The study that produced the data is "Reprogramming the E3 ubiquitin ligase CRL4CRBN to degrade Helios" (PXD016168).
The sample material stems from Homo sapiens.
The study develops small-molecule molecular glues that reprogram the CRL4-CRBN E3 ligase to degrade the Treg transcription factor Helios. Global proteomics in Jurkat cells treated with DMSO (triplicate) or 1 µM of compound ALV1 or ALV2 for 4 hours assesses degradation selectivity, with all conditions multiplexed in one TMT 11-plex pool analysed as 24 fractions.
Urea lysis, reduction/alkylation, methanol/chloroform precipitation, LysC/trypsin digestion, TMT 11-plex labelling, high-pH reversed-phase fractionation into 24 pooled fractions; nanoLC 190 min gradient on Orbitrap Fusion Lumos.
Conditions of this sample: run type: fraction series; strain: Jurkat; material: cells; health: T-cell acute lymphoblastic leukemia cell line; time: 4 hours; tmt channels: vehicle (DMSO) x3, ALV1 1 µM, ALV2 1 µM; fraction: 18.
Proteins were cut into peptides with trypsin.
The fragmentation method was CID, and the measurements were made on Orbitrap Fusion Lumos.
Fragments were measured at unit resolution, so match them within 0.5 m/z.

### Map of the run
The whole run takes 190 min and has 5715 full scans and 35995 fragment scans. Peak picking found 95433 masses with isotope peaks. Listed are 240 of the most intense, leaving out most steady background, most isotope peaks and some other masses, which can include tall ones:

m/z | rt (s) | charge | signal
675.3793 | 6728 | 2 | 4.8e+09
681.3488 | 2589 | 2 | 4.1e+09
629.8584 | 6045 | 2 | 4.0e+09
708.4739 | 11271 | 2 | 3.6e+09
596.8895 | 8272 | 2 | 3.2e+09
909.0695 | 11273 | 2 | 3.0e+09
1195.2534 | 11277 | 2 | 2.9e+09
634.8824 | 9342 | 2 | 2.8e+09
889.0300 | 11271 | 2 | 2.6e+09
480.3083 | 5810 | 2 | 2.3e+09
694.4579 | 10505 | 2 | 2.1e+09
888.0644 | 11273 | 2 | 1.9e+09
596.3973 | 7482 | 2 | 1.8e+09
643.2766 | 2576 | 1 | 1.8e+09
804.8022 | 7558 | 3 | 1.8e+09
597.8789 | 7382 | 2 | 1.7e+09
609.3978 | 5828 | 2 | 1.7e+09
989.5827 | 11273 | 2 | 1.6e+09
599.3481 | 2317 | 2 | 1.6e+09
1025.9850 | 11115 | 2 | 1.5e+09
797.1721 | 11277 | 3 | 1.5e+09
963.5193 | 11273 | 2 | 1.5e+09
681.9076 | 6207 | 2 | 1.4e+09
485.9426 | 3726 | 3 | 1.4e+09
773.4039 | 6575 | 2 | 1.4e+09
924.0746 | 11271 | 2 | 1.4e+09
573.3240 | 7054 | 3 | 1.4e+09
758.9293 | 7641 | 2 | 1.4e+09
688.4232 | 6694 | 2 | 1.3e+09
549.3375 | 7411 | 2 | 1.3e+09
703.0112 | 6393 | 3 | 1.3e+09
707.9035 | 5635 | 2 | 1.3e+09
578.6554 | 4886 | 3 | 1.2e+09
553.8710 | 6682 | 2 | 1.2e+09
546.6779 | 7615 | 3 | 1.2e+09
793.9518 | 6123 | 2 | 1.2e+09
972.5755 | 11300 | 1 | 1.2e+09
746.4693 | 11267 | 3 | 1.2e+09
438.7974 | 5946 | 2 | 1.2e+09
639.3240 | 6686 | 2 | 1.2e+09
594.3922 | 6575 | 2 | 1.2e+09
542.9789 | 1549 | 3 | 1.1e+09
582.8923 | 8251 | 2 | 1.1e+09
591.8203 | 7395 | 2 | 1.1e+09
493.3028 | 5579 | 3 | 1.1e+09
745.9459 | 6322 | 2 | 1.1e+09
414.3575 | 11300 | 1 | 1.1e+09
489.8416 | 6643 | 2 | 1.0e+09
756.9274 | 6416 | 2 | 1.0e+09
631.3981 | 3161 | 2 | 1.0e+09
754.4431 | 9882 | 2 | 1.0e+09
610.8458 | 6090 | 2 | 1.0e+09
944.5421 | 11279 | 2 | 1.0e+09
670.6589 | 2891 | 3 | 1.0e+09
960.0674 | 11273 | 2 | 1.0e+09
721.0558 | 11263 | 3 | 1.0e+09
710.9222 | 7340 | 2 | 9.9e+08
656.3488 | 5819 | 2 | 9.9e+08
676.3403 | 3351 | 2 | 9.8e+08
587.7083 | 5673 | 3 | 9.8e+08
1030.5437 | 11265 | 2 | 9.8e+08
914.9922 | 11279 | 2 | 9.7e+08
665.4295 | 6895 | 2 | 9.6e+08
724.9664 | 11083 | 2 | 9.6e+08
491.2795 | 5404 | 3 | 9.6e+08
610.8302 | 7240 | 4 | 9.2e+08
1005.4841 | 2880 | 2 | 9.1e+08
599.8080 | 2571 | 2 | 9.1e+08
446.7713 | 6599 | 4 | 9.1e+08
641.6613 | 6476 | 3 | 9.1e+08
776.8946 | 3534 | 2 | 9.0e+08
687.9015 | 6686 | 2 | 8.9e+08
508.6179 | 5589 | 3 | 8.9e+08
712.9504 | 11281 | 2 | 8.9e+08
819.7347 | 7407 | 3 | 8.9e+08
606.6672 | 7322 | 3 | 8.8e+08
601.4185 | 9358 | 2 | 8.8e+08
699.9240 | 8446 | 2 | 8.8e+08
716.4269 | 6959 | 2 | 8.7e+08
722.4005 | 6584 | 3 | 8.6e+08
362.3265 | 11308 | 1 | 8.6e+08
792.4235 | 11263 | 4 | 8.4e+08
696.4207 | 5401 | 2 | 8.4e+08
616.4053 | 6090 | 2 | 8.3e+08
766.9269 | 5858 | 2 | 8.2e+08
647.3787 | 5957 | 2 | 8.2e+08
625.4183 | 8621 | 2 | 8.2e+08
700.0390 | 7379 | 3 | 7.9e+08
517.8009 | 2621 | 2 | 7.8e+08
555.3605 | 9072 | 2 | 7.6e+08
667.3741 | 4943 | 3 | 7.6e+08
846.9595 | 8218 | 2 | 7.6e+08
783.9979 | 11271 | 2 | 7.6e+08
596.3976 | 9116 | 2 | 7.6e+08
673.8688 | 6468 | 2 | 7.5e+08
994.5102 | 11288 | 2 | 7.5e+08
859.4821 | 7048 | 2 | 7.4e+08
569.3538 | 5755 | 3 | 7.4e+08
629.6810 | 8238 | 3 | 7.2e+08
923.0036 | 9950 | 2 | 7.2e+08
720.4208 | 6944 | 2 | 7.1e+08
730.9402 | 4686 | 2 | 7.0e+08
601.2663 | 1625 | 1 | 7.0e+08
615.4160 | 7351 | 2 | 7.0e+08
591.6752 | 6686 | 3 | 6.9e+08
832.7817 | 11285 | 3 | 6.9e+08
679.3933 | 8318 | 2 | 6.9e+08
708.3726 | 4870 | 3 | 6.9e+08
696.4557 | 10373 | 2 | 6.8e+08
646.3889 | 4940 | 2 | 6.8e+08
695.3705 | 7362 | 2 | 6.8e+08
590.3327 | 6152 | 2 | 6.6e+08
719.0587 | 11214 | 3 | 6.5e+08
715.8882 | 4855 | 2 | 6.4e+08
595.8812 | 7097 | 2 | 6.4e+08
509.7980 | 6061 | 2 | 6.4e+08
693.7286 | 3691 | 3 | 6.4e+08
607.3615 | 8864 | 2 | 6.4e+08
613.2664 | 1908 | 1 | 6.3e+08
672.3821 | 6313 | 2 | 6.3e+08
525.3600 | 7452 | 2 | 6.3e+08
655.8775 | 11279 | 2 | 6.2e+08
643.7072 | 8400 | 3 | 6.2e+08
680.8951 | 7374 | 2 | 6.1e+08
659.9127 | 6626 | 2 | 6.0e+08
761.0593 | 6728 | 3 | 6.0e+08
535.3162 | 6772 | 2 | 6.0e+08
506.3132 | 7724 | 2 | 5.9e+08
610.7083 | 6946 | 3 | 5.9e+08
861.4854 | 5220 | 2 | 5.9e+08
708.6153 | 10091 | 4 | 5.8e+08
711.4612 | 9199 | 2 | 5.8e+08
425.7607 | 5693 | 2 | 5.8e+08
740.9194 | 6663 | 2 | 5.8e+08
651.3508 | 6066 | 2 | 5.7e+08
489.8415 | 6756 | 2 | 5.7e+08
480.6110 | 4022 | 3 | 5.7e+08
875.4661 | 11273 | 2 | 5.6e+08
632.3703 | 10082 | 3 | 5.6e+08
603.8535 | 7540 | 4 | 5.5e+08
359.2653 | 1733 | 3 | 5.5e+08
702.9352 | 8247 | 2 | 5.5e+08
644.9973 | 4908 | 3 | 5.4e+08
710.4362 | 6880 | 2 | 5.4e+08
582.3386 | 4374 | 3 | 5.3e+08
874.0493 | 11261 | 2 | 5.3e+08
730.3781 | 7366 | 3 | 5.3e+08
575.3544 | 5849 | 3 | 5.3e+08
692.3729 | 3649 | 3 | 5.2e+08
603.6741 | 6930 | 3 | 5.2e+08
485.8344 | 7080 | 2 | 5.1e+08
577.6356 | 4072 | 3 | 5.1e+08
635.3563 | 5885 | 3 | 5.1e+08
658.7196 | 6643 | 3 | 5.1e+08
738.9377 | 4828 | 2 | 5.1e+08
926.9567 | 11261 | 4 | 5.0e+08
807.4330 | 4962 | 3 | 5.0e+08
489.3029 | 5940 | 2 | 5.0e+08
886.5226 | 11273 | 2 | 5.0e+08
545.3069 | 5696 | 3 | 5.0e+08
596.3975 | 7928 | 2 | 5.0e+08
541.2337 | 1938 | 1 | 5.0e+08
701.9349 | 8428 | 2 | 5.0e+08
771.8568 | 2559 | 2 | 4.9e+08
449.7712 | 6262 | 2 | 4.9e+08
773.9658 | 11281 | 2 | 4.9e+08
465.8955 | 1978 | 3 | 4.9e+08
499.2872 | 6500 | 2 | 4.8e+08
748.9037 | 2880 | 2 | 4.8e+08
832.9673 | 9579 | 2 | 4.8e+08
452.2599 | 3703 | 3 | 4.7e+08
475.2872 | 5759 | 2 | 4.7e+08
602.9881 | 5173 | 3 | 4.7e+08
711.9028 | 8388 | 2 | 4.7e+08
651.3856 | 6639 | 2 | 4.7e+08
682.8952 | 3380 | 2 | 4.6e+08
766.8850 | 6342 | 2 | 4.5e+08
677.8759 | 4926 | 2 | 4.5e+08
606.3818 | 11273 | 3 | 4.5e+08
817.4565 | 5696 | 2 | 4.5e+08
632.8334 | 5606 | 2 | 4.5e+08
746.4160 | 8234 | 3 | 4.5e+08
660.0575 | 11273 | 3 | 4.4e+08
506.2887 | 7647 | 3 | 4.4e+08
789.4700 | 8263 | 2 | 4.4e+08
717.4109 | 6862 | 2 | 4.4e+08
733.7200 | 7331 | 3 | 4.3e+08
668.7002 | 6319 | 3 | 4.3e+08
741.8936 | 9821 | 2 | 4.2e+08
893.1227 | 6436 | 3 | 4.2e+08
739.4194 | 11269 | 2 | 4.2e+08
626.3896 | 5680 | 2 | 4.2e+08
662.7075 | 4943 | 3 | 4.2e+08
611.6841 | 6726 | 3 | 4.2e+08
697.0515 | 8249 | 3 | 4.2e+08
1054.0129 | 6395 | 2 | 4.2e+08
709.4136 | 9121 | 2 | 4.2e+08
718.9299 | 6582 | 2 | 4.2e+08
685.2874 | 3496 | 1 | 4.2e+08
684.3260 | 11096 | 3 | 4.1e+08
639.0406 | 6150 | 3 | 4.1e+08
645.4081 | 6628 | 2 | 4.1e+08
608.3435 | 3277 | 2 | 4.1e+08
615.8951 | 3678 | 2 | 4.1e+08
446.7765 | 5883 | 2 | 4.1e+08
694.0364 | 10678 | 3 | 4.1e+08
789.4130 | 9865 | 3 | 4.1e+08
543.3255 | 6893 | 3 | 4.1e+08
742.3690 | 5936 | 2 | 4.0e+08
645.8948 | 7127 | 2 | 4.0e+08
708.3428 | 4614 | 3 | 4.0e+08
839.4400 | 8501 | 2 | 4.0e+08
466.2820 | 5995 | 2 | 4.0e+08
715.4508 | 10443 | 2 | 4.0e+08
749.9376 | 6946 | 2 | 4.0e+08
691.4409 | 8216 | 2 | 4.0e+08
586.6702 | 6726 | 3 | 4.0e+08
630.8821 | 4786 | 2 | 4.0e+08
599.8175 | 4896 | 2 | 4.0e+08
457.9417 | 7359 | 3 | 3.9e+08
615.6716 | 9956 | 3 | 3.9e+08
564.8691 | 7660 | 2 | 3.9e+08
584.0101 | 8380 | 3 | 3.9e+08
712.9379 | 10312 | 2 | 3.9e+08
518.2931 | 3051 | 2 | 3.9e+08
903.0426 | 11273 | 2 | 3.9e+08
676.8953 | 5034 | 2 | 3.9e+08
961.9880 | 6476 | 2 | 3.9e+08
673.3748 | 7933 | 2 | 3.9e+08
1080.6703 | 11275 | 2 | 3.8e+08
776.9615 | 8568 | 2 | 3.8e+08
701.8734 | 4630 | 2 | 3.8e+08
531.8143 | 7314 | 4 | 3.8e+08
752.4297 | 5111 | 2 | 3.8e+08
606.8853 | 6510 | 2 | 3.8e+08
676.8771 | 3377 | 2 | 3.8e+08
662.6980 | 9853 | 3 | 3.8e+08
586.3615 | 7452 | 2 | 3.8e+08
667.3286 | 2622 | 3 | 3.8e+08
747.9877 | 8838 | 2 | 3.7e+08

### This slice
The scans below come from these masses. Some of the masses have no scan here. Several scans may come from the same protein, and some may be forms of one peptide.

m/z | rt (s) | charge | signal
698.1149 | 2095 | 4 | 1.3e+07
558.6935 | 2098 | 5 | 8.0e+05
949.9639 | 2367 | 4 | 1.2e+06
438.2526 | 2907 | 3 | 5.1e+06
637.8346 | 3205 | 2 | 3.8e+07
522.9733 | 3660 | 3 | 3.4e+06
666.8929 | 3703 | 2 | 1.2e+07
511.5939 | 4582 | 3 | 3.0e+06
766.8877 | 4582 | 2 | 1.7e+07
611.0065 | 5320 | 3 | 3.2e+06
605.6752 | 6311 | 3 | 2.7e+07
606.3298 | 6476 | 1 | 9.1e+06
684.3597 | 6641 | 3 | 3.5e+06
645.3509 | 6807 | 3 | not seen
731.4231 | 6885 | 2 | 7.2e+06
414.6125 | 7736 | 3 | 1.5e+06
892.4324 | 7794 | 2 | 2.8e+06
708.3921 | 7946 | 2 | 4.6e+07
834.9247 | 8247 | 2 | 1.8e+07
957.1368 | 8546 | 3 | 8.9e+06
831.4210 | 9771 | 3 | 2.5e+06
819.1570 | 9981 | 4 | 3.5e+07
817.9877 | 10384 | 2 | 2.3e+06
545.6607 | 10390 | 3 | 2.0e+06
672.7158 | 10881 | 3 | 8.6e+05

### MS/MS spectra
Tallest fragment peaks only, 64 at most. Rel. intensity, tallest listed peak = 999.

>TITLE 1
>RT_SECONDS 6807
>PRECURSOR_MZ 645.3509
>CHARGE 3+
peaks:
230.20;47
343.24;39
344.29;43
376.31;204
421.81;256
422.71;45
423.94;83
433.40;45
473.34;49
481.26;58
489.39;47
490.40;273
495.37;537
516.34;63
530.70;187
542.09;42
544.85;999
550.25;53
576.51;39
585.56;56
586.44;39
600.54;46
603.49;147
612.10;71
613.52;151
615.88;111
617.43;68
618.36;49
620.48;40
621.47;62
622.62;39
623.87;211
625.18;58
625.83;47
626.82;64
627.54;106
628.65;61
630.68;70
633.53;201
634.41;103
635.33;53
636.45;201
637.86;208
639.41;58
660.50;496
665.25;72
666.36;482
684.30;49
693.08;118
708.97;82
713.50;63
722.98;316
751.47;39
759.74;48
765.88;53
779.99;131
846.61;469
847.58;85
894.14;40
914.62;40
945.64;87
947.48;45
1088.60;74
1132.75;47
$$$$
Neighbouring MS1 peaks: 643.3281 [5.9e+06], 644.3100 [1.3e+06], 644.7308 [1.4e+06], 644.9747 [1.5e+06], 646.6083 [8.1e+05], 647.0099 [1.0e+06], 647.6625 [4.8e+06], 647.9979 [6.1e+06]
Peak identities: y1 +K[TMT6plex] (376.31), y2 +N (490.40), y3 +L (603.49), y4 +G (660.50), y5 +W (846.61), y5++ (423.94), y6 +V (945.64), b3 +[TMT6plex]-SVC[Carbamidomethyl] (576.51), b4 +H (713.50), b5++ +E (421.81), b6++ +F (495.37), b7 +V (1088.60), b7++ (544.85), b8++ +W (637.86), b9++ +G (666.36), b10++ +L (722.98), b11++ +N (779.99), y3-H2O (585.56), y5 isotope (847.58)
Peptide call: [TMT6plex]-SVC[Carbamidomethyl]HEFVWGLNK[TMT6plex]
Estimated confidence: confident
Alternatives: none close

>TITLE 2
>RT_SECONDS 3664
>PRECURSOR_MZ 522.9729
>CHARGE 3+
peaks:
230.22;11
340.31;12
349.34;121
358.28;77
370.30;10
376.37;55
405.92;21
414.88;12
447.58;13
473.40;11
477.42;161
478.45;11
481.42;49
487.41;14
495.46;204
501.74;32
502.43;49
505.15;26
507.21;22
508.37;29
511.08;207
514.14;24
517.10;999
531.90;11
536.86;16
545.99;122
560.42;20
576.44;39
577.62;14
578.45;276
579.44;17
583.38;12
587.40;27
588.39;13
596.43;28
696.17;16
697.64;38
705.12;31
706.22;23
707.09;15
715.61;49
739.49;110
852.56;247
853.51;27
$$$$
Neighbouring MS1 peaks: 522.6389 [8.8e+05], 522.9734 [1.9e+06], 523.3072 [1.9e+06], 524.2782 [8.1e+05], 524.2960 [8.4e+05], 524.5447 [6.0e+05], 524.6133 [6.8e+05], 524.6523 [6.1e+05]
Peak identities: y1 +K[TMT6plex] (376.37), y2 +T (477.42), y3 +T (578.45), y4 +H (715.61), b3 +[TMT6plex]-QAF (576.44), b4 +Y (739.49), b5 +L (852.56), b6++ +H (495.46), b7++ +T (545.99), y4-H2O++ (349.34), y5-H2O++ (405.92), b8-H2O++ (587.40), parent-H2O+++ (517.10), y2 isotope (478.45), b3 isotope (577.62), y3 isotope (579.44), b5 isotope (853.51)
Peptide call: [TMT6plex]-QAFYLHTTK[TMT6plex]
Estimated confidence: confident
Alternatives: none close

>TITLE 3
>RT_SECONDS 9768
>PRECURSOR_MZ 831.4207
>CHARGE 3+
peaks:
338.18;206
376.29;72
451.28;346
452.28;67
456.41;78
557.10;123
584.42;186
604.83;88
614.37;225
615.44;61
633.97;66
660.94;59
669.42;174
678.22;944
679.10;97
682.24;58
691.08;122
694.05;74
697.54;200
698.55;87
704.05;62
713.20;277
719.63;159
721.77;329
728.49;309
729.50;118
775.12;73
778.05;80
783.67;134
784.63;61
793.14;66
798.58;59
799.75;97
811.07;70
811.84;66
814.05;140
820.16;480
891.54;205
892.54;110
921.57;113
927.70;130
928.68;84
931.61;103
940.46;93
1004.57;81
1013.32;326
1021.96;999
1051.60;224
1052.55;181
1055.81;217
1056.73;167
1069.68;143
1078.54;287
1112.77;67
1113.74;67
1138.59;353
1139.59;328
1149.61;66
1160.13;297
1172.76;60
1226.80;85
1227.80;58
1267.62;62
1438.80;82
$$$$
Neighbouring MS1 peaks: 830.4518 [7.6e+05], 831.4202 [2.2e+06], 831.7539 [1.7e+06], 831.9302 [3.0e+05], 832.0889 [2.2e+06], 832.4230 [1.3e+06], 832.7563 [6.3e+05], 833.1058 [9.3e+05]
Peak identities: y2 +YR (338.18), y3 +L (451.28), y4 +Y (614.37), y5 +N (728.49), y6 +Y (891.54), y7 +C[Carbamidomethyl] (1051.60), y8 +S (1138.59), y9++ +Q (633.97), y10++ +N (691.08), y11++ +G (719.63), y12++ +Q (783.67), b2 +[TMT6plex]-LL (456.41), b3 +Q (584.42), b4 +L (697.54), b6 +ET (927.70), b7 +Q (1055.81), b8 +G (1112.77), b8++ (557.10), b9 +N (1226.80), b10++ +Q (678.22), b11++ +S (721.77), b14++ +C[Carbamidomethyl]YN (940.46), b15++ +Y (1021.96), b9-H2O++ (604.83), a5 (798.58), y3 isotope (452.28), y4 isotope (615.44), b4 isotope (698.55), y5 isotope (729.50), y6 isotope (892.54), b6 isotope (928.68), y7 isotope (1052.55), b7 isotope (1056.73), b9 isotope (1227.80)
Peptide call: [TMT6plex]-LLQLETQGNQSC[Carbamidomethyl]YNYLYR
Estimated confidence: confident
Alternatives: none close

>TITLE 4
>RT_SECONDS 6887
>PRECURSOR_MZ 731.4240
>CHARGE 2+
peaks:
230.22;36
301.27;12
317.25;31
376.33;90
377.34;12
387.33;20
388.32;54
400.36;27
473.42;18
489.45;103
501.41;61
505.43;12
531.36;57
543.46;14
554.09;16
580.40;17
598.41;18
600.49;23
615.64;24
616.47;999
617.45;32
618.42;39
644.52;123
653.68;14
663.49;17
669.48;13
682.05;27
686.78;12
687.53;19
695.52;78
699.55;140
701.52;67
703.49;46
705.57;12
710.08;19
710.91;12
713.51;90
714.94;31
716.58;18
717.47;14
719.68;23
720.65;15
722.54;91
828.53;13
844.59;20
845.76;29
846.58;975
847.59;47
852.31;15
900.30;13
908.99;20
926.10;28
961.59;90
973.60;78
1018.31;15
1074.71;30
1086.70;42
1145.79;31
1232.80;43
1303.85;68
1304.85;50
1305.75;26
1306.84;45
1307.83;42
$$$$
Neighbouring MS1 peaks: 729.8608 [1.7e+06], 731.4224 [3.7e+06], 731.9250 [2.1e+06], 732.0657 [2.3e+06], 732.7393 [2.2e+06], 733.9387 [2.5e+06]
Peak identities: y1 +K[TMT6plex] (376.33), y2 +L (489.45), y3 +E (618.42), y5 +PM (846.58), y6 +D (961.59), y7 +L (1074.71), y8 +A (1145.79), b1 +[TMT6plex]-S (317.25), b2 +A (388.32), b3 +L (501.41), b4 +D (616.47), b5 +P (713.51), b7 +ME (973.60), b8 +L (1086.70), y3-H2O (600.49), b5-H2O (695.52), parent-H2O++ (722.54), y1 isotope (377.34), b4 isotope (617.45), y5 isotope (847.59)
Peptide call: [TMT6plex]-SALDPMELK[TMT6plex]
Estimated confidence: confident
Alternatives: none close

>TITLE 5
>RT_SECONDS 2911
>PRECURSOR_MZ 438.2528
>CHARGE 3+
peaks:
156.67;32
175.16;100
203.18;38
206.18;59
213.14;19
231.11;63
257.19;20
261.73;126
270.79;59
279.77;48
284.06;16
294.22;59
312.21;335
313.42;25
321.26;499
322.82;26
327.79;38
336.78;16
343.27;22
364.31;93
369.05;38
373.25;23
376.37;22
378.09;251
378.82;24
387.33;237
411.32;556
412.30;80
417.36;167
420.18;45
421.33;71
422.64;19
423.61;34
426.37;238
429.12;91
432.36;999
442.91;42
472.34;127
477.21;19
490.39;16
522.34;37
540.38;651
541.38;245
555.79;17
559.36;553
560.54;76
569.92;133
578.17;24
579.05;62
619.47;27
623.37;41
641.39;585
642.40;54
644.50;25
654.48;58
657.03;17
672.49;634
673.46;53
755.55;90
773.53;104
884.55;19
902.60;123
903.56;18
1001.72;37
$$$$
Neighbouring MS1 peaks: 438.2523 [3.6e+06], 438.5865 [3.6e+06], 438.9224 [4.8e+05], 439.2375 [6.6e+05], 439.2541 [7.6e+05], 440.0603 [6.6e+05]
Peak identities: y1 +R (175.16), y2 +H (312.21), y2++ (156.67), y3 +V (411.32), y3++ (206.18), y4 +E (540.38), y4++ (270.79), y5 +T (641.39), y5++ (321.26), y6++ +L (378.09), y7++ +S (421.33), b1 +[TMT6plex]-I (343.27), b2 +E (472.34), b3 +S (559.36), b4 +L (672.49), b5 +T (773.53), b5++ (387.33), b6 +E (902.60), b7 +V (1001.72), b8++ +H (569.92), y2-H2O (294.22), y4-H2O (522.34), y4-H2O++ (261.73), y5-H2O (623.37), b4-H2O (654.48), b4-H2O++ (327.79), b5-H2O (755.55), b6-H2O++ (442.91), parent-H2O+++ (432.36), y3 isotope (412.30), b3 isotope (560.54), y5 isotope (642.40), b4 isotope (673.46), b6 isotope (903.56)
Peptide call: [TMT6plex]-IESLTEVHR
Estimated confidence: confident
Alternatives: none close

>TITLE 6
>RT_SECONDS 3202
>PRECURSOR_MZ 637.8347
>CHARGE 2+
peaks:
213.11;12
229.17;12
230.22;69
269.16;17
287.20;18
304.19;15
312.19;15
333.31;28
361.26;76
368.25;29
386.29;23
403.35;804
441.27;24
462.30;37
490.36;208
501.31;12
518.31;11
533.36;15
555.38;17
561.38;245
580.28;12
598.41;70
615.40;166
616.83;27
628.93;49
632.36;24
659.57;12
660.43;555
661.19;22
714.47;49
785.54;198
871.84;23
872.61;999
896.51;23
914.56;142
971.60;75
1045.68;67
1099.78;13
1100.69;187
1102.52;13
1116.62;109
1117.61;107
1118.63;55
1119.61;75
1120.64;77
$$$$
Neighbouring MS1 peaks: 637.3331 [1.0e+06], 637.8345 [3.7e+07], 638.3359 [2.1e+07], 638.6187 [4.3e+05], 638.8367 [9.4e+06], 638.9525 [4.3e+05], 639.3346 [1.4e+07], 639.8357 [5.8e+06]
Peak identities: y3 +VER (403.35), y5 +PD (615.40), y6 +V (714.47), y7 +A (785.54), y8 +E (914.56), b1 +[TMT6plex]-M (361.26), b2 +E (490.36), b3 +A (561.38), b4 +V (660.43), b6 +PD (872.61), b7 +V (971.60), b8 +E (1100.69), y3-NH3 (386.29), y5-NH3 (598.41), y8-H2O (896.51), a1 (333.31), a2 (462.30), a3 (533.36), a4 (632.36), parent-H2O++ (628.93)
Peptide call: [TMT6plex]-MEAVPDVER
Estimated confidence: confident
Alternatives: none close

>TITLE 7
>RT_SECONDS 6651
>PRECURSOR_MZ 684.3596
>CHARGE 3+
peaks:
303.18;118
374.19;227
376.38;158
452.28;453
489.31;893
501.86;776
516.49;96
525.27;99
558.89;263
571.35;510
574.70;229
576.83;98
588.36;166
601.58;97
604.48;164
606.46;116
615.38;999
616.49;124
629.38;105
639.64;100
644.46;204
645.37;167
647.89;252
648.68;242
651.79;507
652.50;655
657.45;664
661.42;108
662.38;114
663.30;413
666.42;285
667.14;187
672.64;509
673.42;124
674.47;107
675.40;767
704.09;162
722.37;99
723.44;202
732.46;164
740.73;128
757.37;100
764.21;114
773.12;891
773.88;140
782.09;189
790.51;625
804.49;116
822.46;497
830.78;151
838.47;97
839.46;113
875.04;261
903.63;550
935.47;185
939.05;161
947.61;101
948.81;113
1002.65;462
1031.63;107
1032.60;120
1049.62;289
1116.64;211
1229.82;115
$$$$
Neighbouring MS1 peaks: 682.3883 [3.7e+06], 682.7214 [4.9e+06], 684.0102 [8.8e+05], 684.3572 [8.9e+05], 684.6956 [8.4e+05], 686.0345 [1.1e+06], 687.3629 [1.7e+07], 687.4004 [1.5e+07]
Peak identities: y2 +QR (303.18), y3 +A (374.19), y4 +D (489.31), y5 +V (588.36), y6 +S (675.40), y7 +M[Oxidation] (822.46), y8 +L (935.47), y9 +N (1049.62), y9++ (525.27), b4 (604.48), b5 +G (661.42), b6 +E (790.51), b7 +I (903.63), b8 +V (1002.65), b8++ (501.86), b9 +N (1116.64), b9++ (558.89), b10 +L (1229.82), b10++ (615.38), b12++ +M[Oxidation]S (732.46), b13++ +V (782.09), b14++ +D (839.46), b15++ +A (875.04), b16++ +Q (939.05), y5-NH3 (571.35), y6-H2O (657.45), y7-H2O (804.49), y9-NH3 (1032.60), b10-H2O++ (606.46), b12-H2O++ (723.44), b13-H2O++ (773.12), a2 (376.38)
Peptide call: [TMT6plex]-SSTVGEIVNLM[Oxidation]SVDAQR
Estimated confidence: confident
Alternatives: none close

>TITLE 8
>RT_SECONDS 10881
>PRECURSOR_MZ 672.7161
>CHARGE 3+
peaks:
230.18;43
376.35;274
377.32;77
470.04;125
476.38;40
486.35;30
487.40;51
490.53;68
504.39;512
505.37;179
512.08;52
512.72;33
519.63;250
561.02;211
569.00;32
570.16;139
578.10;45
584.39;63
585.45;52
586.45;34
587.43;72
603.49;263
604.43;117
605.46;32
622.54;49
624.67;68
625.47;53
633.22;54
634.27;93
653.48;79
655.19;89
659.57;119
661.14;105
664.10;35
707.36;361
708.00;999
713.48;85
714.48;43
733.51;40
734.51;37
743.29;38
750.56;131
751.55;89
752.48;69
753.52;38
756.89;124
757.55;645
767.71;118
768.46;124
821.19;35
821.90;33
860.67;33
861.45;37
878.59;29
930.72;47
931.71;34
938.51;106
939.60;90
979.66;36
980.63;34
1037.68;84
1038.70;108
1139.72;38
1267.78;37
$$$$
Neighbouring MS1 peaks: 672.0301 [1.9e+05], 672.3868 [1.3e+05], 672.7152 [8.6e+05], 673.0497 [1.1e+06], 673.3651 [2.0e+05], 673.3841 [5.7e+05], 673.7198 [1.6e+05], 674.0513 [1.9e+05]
Peak identities: y1 +K[TMT6plex] (376.35), y2 +Q (504.39), y3 +V (603.49), y4 +F (750.56), y5 +Q (878.59), y6 +T (979.66), y6++ (490.53), b4 (584.39), b6 +PA (752.48), b7 +W (938.51), b7++ (470.04), b8 +V (1037.68), b8++ (519.63), b9++ +T (570.16), b10++ +Q (634.27), b11++ +F (707.36), b12++ +V (756.89), b13++ +Q (821.19), y2-H2O (486.35), y2-NH3 (487.40), y4-NH3 (733.51), y5-H2O (860.67), y9-H2O++ (659.57), b9-H2O++ (561.02), a5 (653.48), y1 isotope (377.32), y2 isotope (505.37), y3 isotope (604.43), b6 isotope (753.52)
Peptide call: [TMT6plex]-PAGEPAWVTQFVQK[TMT6plex]
Estimated confidence: confident
Alternatives: none close

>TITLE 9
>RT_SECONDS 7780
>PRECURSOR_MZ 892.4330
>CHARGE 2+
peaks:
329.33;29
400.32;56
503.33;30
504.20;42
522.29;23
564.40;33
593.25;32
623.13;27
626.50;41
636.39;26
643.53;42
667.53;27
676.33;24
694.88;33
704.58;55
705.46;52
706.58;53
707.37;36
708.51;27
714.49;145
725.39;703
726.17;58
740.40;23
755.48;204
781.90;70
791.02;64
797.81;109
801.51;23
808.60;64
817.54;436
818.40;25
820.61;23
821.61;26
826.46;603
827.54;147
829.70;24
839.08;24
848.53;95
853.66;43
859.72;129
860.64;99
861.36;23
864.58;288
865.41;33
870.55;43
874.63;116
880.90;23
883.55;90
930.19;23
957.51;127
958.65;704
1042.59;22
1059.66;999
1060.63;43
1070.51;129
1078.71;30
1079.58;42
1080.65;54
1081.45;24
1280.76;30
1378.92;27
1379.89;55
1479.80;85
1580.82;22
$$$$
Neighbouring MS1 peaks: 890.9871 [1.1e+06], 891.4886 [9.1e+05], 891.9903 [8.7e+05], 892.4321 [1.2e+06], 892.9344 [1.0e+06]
Peak identities: y6 (725.39), y7 +T (826.46), y8 +M (957.51), y9 +L (1070.51), b5 (714.49), b6 +L (827.54), b7 +M (958.65), b8 +T (1059.66), b11 +PC[Carbamidomethyl]Y (1479.80), b12 +T (1580.82), b8-NH3 (1042.59), parent-H2O++ (883.55), b8 isotope (1060.63)
Peptide call: [TMT6plex]-AENGLLMTPC[Carbamidomethyl]YTAN
Estimated confidence: fairly confident
Alternatives: none close

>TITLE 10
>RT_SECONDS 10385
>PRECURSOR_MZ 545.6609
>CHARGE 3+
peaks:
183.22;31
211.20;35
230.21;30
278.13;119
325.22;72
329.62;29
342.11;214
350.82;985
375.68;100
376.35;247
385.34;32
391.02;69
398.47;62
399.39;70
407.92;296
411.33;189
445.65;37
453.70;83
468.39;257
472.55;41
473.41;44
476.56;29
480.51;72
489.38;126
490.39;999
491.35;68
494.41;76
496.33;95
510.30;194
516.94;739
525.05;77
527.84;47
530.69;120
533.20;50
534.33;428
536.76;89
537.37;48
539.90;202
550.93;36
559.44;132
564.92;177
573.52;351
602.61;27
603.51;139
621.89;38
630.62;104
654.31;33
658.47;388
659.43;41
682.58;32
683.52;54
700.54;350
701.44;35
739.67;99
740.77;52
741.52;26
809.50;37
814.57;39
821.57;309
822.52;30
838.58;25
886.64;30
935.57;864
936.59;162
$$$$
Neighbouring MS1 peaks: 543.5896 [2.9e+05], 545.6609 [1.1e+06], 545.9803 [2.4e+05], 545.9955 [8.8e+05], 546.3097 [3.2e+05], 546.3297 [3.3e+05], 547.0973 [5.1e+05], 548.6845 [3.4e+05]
Peak identities: y1 +K[TMT6plex] (376.35), y2 +N (490.39), y3 +L (603.51), y4 +P (700.54), y4++ (350.82), y5 +N (814.57), y5++ (407.92), y6++ +Y (489.38), b2 +[TMT6plex]-PA (398.47), b4 +FL (658.47), b5 +Y (821.57), b5++ (411.33), b6 +N (935.57), b6++ (468.39), b7++ +P (516.94), b8++ +L (573.52), b9++ +N (630.62), y4-H2O (682.58), y4-NH3 (683.52), parent-H2O+++ (539.90), y2 isotope (491.35), b4 isotope (659.43), y4 isotope (701.44), b5 isotope (822.52), b6 isotope (936.59)
Peptide call: [TMT6plex]-PAFLYNPLNK[TMT6plex]
Estimated confidence: confident
Alternatives: none close

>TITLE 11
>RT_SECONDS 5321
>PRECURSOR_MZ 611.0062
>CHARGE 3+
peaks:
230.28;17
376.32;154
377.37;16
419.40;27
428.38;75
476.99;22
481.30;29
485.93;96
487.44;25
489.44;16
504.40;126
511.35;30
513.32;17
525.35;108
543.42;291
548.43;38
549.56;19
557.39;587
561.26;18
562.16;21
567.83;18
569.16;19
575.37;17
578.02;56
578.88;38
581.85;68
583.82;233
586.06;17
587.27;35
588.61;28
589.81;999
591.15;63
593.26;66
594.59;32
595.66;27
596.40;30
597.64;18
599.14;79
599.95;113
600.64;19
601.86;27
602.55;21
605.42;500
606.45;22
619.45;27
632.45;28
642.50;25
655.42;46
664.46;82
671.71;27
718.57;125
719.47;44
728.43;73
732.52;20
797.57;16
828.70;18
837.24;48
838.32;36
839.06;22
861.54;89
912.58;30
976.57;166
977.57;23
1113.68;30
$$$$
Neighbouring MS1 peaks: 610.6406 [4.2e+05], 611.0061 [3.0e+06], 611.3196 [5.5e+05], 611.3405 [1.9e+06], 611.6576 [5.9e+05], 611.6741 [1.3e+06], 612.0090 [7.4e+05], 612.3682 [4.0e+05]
Peak identities: y1 +K[TMT6plex] (376.32), y2 +Q (504.40), y3 +T (605.42), y4 +I (718.57), y5++ +H (428.38), y6++ +D (485.93), b3 +[TMT6plex]-IM[Oxidation]E (619.45), b4 +L (732.52), b5 +E (861.54), b6 +D (976.57), b7 +H (1113.68), b7++ (557.39), b9++ +IT (664.46), b10++ +Q (728.43), y2-NH3 (487.44), b9-H2O++ (655.42), y1 isotope (377.37), y3 isotope (606.45), b6 isotope (977.57)
Peptide call: [TMT6plex]-IM[Oxidation]ELEDHITQK[TMT6plex]
Estimated confidence: confident
Alternatives: none close

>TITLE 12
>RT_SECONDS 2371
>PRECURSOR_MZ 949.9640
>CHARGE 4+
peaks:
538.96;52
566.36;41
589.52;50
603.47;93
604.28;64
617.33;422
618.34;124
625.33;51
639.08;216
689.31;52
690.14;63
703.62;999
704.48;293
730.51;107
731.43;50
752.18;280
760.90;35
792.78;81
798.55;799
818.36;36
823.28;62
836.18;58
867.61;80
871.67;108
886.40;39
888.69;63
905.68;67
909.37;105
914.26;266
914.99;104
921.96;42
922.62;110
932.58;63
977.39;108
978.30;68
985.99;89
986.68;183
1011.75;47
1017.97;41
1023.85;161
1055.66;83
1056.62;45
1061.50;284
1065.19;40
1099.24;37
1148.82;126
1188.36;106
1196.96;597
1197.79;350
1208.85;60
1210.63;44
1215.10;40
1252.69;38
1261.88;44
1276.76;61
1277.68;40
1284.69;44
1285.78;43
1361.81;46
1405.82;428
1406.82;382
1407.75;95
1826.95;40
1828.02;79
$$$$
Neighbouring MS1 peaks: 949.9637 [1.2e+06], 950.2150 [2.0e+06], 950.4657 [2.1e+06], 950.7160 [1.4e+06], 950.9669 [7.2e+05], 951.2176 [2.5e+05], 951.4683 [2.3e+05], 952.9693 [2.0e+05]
Peak identities: y5 (617.33), y6 +L (730.51), y7 +H (867.61), y9 +TS (1055.66), y11 +TQ (1284.69), y16 (1826.95), y16++ (914.26), y22++ (1196.96), b5++ (538.96), b6++ +E (603.47), b7 +A (1276.76), b7++ (639.08), b8 +E (1405.82), b8++ (703.62), b9++ +P (752.18), b11++ +PA (836.18), b12++ +A (871.67), b13++ +T (921.96), b14++ +Q (985.99), y5 isotope (618.34), y6 isotope (731.43), y9 isotope (1056.62), b7 isotope (1277.68), y11 isotope (1285.78), b8 isotope (1406.82)
Peptide call: [TMT6plex]-K[TMT6plex]C[Carbamidomethyl]EAEEAEPPAATQPQTSETQTSHLPESER
Estimated confidence: confident
Alternatives: none close

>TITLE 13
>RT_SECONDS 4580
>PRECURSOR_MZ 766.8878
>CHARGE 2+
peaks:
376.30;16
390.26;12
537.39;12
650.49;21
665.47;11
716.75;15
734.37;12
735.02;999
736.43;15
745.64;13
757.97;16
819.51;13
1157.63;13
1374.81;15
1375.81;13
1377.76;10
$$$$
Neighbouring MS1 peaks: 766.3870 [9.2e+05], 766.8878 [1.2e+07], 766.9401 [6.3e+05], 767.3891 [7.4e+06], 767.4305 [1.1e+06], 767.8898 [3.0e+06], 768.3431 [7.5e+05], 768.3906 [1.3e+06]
Peak identities: y3 +C[Carbamidomethyl]EK[TMT6plex] (665.47), b1 +[TMT6plex]-C[Carbamidomethyl] (390.26), b2 +F (537.39), b3 +L (650.49), b7 (1157.63)
Peptide call: [TMT6plex]-C[Carbamidomethyl]FLM[Oxidation]AC[Carbamidomethyl]EK[TMT6plex]
Estimated confidence: fairly confident
Alternatives: none close

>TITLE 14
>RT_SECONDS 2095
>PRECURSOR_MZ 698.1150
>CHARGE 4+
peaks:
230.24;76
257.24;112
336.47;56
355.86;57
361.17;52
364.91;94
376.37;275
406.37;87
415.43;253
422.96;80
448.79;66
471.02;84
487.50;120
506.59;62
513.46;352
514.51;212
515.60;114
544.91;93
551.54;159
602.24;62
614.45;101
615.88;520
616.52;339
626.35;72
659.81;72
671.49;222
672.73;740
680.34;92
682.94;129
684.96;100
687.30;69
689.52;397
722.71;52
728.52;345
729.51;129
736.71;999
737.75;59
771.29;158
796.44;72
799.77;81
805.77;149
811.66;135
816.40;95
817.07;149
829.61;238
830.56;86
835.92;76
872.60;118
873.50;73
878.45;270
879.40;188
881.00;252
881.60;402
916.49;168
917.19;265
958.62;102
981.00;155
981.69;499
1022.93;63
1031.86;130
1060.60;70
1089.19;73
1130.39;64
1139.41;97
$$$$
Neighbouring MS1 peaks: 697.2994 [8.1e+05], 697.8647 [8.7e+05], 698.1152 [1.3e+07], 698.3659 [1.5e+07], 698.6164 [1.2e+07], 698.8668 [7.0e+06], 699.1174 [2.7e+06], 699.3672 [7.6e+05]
Peak identities: y1 +K[TMT6plex] (376.37), y2 +H (513.46), y2++ (257.24), y3 +T (614.45), y4 +G (671.49), y4++ (336.47), y5 +G (728.52), y5++ (364.91), y6 +T (829.61), y6++ (415.43), y7 +E (958.62), y10++ +C[Carbamidomethyl]EA (659.81), b3++ +[TMT6plex]-K[TMT6plex]QE (422.96), b4++ +E (487.50), b6++ +GA (551.54), b7++ +E (615.88), b8++ +I (672.73), b9++ +Q (736.71), b10++ +C[Carbamidomethyl] (816.40), b12++ +EA (916.49), b13++ +E (981.00), b14++ +T (1031.86), b17++ +GGT (1139.41), b18+++ +H (805.77), y13-H2O++ (835.92), y5 isotope (729.51), y6 isotope (830.56)
Peptide call: [TMT6plex]-K[TMT6plex]QEEGAEIQC[Carbamidomethyl]EAETGGTHK[TMT6plex]
Estimated confidence: confident
Alternatives: none close

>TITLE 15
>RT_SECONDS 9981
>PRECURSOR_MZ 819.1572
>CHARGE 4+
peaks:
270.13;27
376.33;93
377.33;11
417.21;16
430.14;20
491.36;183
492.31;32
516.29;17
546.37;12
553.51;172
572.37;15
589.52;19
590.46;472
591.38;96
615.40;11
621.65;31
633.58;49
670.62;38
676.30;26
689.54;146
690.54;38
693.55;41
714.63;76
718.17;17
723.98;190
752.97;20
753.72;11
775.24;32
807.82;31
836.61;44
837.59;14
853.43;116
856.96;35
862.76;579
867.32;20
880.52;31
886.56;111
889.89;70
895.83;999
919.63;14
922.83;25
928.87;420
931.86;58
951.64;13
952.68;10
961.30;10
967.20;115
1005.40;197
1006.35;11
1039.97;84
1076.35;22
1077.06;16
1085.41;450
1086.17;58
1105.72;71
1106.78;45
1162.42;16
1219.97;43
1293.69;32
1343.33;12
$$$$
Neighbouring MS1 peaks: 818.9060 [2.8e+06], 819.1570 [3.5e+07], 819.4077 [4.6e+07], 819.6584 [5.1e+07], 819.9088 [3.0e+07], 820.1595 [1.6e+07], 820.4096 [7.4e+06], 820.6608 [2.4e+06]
Peak identities: y1 +K[TMT6plex] (376.33), y2 +D (491.36), y3 +V (590.46), y4 +V (689.54), y5 +F (836.61), y6 +D (951.64), y8 +PG (1105.72), y8++ (553.51), y9++ +C[Carbamidomethyl] (633.58), b3 +[TMT6plex]-SND (546.37), b11++ (752.97), b15++ (1005.40), b16++ +C[Carbamidomethyl] (1085.41), b16+++ (723.98), b20+++ (862.76), b21+++ +V (895.83), b22+++ +V (928.87), b23+++ +D (967.20), b6-NH3 (886.56), y1 isotope (377.33), y2 isotope (492.31), y3 isotope (591.38), y4 isotope (690.54), y5 isotope (837.59), y8 isotope (1106.78)
Peptide call: [TMT6plex]-SNDLFPVHHLDNNEFC[Carbamidomethyl]PGDFVVDK[TMT6plex]
Estimated confidence: confident
Alternatives: none close

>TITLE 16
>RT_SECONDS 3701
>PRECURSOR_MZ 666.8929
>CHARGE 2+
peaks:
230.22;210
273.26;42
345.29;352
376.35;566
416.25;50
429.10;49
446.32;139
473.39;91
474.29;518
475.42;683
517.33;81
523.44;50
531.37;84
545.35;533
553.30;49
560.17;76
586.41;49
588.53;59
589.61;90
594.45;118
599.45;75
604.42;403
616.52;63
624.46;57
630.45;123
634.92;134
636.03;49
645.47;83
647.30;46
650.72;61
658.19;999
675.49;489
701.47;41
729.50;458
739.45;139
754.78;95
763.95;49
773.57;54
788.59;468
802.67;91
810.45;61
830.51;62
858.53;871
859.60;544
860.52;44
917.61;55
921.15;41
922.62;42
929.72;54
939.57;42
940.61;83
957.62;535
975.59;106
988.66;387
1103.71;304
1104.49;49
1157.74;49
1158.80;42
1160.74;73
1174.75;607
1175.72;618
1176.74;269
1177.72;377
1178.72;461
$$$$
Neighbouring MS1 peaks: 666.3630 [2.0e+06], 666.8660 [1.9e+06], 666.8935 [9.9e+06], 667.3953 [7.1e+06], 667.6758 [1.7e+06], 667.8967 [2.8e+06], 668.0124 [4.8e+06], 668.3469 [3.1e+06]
Peak identities: y1 +K[TMT6plex] (376.35), y2 +V (475.42), y3 +E (604.42), y4 +A (675.49), y5 +L (788.59), y6 +A (859.60), y7 +E (988.66), b1 +[TMT6plex]-D (345.29), b2 +E (474.29), b3 +A (545.35), b5 +LA (729.50), b6 +E (858.53), b7 +V (957.62), y3-H2O (586.41), b7-H2O (939.57), a2 (446.32), a3 (517.33), a4 (630.45), a5 (701.47), a6 (830.51), parent-H2O++ (658.19), y6 isotope (860.52)
Peptide call: [TMT6plex]-DEALAEVK[TMT6plex]
Estimated confidence: confident
Alternatives: none close

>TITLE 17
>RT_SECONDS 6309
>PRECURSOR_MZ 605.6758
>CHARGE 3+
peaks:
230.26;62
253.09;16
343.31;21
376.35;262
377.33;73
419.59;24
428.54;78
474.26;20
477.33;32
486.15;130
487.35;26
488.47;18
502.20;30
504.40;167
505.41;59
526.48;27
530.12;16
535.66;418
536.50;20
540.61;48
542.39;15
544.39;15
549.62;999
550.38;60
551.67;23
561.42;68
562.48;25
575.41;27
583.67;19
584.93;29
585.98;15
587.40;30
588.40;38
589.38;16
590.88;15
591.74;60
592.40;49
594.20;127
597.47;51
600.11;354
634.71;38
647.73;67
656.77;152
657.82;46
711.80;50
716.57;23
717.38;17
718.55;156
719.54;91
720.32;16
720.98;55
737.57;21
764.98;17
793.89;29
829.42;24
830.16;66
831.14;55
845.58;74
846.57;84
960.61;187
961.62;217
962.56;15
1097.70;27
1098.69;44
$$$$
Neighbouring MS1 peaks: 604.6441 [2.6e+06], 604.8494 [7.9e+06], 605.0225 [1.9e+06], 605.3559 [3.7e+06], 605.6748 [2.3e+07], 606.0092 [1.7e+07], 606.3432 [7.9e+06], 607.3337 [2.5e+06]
Against scan 11, the neutral mass is about 15.99 Da lighter. The peaks in common include scan 11's y1, y2, y4, y5++ and y6++. Shifted by that mass, divided by the ion's charge: that scan's b4 to 716.57, b5 to 845.58, b6 to 960.61, b7 to 1097.70, b7++ to 549.62.
Peak identities: y1 +K[TMT6plex] (376.35), y2 +Q (504.40), y4 +IT (718.55), y5++ +H (428.54), y6++ +D (486.15), b1 +[TMT6plex]-I (343.31), b4 +MEL (716.57), b5 +E (845.58), b6 +D (960.61), b7 +H (1097.70), b7++ (549.62), b9++ +IT (656.77), y3-H2O (587.40), y3-NH3 (588.40), a3 (575.41), parent-H2O+++ (600.11), y1 isotope (377.33), y2 isotope (505.41), y3-NH3 isotope (589.38), y4 isotope (719.54)
Peptide call: [TMT6plex]-IMELEDHITQK[TMT6plex]
Estimated confidence: confident
Alternatives: none close

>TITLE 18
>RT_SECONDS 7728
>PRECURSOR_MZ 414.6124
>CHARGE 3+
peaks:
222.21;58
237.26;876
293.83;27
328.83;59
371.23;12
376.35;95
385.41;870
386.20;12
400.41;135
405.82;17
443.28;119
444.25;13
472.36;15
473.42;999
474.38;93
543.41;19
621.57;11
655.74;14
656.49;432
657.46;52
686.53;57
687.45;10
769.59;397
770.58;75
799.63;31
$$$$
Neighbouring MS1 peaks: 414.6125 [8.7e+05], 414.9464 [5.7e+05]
Peak identities: y1 +K[TMT6plex] (376.35), y2 +P (473.42), y2++ (237.26), y3++ +L (293.83), b3 +[TMT6plex]-ALE (543.41), b4 +L (656.49), b4++ (328.83), b5 +L (769.59), b5++ (385.41), y2 isotope (474.38), b4 isotope (657.46), b5 isotope (770.58)
Peptide call: [TMT6plex]-ALELLPK[TMT6plex]
Estimated confidence: leaning
Alternatives: none close

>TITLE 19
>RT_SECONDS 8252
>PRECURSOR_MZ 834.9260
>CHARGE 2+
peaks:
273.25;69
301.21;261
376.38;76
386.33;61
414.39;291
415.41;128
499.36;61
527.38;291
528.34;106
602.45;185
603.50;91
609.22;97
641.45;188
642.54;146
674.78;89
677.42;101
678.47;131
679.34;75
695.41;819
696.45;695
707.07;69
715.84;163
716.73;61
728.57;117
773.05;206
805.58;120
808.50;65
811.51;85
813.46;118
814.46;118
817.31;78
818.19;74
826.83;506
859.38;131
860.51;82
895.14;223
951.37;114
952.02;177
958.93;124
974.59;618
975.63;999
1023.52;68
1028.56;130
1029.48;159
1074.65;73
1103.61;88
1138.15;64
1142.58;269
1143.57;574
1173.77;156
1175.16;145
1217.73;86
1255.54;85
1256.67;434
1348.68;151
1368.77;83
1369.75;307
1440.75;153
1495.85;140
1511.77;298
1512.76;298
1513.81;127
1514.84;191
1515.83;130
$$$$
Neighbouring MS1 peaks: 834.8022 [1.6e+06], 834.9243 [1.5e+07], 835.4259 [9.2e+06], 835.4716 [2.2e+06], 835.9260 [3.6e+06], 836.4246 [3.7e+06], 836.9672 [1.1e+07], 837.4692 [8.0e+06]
Peak identities: y5 (695.41), y8 +SMD (1028.56), y9 +N (1142.58), y10 +I (1255.54), y11 +L (1368.77), b1 +[TMT6plex]-A (301.21), b2 +L (414.39), b3 +I (527.38), b4 +N (641.45), b5 +S (728.57), b7 +MD (974.59), y5-H2O (677.42), a1 (273.25), a2 (386.33), a3 (499.36), a8 (1074.65), parent-NH3++ (826.83), b3 isotope (528.34)
Peptide call: [TMT6plex]-ALINSMDQNMFR
Estimated confidence: confident
Alternatives: none close

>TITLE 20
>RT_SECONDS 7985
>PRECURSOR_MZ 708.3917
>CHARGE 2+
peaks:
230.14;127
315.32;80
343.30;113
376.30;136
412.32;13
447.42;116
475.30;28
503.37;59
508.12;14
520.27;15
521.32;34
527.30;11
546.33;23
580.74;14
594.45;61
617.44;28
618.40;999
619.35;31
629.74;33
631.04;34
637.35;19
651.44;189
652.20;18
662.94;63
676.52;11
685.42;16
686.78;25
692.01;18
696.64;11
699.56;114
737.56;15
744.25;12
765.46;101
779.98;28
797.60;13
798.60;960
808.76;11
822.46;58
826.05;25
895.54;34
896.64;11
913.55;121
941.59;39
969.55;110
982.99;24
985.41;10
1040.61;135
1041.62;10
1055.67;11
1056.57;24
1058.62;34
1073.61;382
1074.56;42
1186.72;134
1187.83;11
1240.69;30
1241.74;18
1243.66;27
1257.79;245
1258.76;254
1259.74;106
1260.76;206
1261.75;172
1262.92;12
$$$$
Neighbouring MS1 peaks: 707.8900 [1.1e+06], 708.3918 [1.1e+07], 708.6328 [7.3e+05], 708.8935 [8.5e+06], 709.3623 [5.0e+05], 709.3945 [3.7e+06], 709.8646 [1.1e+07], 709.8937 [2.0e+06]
Peak identities: y1 +K[TMT6plex] (376.30), y2 +A (447.42), y3 +F (594.45), y4 +G (651.44), y5 +F (798.60), y6 +D (913.55), y7 +C[Carbamidomethyl] (1073.61), b1 +[TMT6plex]-I (343.30), b2 +C[Carbamidomethyl] (503.37), b3 +D (618.40), b4 +F (765.46), b5 +G (822.46), b6 +F (969.55), b7 +A (1040.61), y6-H2O (895.54), y7-NH3 (1056.57), a1 (315.32), a2 (475.30), a6 (941.59), parent-H2O++ (699.56), b3 isotope (619.35), b7 isotope (1041.62), y7 isotope (1074.56)
Peptide call: [TMT6plex]-IC[Carbamidomethyl]DFGFAK[TMT6plex]
Estimated confidence: fairly confident
Alternatives: [TMT6plex]-LC[Carbamidomethyl]DFGFAK[TMT6plex] (doubtful)
I/L variants: identical fragment masses.

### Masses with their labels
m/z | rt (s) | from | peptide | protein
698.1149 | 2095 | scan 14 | [TMT6plex]-K[TMT6plex]QEEGAEIQC[Carbamidomethyl]EAETGGTHK[TMT6plex] | TTF2
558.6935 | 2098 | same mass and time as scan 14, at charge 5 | [TMT6plex]-K[TMT6plex]QEEGAEIQC[Carbamidomethyl]EAETGGTHK[TMT6plex] | TTF2
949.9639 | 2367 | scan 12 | [TMT6plex]-K[TMT6plex]C[Carbamidomethyl]EAEEAEPPAATQPQTSETQTSHLPESER | ACIN1
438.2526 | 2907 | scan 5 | [TMT6plex]-IESLTEVHR | GOLGA4
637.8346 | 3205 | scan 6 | [TMT6plex]-MEAVPDVER | UBE2O
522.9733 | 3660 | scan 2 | [TMT6plex]-QAFYLHTTK[TMT6plex] | MTA1
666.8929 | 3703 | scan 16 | [TMT6plex]-DEALAEVK[TMT6plex] | DDX11 (or a close relative)
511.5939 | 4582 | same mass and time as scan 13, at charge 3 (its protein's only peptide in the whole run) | [TMT6plex]-C[Carbamidomethyl]FLM[Oxidation]AC[Carbamidomethyl]EK[TMT6plex] | COA7 (rests on one peptide)
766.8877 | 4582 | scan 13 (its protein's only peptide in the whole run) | [TMT6plex]-C[Carbamidomethyl]FLM[Oxidation]AC[Carbamidomethyl]EK[TMT6plex] | COA7 (rests on one peptide)
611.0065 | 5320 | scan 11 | [TMT6plex]-IM[Oxidation]ELEDHITQK[TMT6plex] | GOLGA4
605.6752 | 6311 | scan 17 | [TMT6plex]-IMELEDHITQK[TMT6plex] | GOLGA4
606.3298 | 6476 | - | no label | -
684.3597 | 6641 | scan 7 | [TMT6plex]-SSTVGEIVNLM[Oxidation]SVDAQR | ABCC1
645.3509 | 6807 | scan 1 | [TMT6plex]-SVC[Carbamidomethyl]HEFVWGLNK[TMT6plex] | PRKCQ
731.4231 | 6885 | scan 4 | [TMT6plex]-SALDPMELK[TMT6plex] | TTF2
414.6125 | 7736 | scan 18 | [TMT6plex]-ALELLPK[TMT6plex] (uncertain) | -
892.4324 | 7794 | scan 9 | [TMT6plex]-AENGLLMTPC[Carbamidomethyl]YTAN | RPS6KA1 (or a close relative)
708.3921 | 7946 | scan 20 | [TMT6plex]-IC[Carbamidomethyl]DFGFAK[TMT6plex] | RPS6KA1 (or a close relative)
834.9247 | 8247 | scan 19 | [TMT6plex]-ALINSMDQNMFR | PRKCQ
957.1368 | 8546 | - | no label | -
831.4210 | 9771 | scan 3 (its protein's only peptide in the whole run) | [TMT6plex]-LLQLETQGNQSC[Carbamidomethyl]YNYLYR | C1orf43 (rests on one peptide)
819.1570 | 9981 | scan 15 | [TMT6plex]-SNDLFPVHHLDNNEFC[Carbamidomethyl]PGDFVVDK[TMT6plex] | UBE2O
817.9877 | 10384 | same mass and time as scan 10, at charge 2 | [TMT6plex]-PAFLYNPLNK[TMT6plex] | C1orf52
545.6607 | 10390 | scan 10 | [TMT6plex]-PAFLYNPLNK[TMT6plex] | C1orf52
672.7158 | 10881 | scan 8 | [TMT6plex]-PAGEPAWVTQFVQK[TMT6plex] | DDX11 (or a close relative)

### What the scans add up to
- Scans 1 and 19: 2 peptides of Protein kinase C theta type (PRKCQ, Q04759). These scans cover residues 174-185 and 681-692 of its 706 residues.
- Scans 4 and 14: 2 peptides of Transcription termination factor 2 (TTF2, Q9UNY4). These scans cover residues 195-213 and 935-943 of its 1162 residues.
- Scans 5, 11 and 17: 2 peptides of Golgin subfamily A member 4 (GOLGA4, Q13439). These scans cover residues 1029-1037 and 1527-1537 of its 2230 residues.
- Scans 6 and 15: 2 peptides of (E3-independent) E2 ubiquitin-conjugating enzyme (UBE2O, Q9C0C9). These scans cover residues 570-593 and 879-887 of its 1292 residues.
- Scans 8 and 16: 2 peptides of ATP-dependent DNA helicase DDX11 (DDX11, Q96FC9). These scans cover residues 107-120 and 328-335 of its 970 residues. Each could also come from a close relative.
- Scans 9 and 20: 2 peptides of Ribosomal protein S6 kinase alpha-1 (RPS6KA1, Q15418). These scans cover residues 555-562 and 566-579 of its 735 residues. Each could also come from a close relative.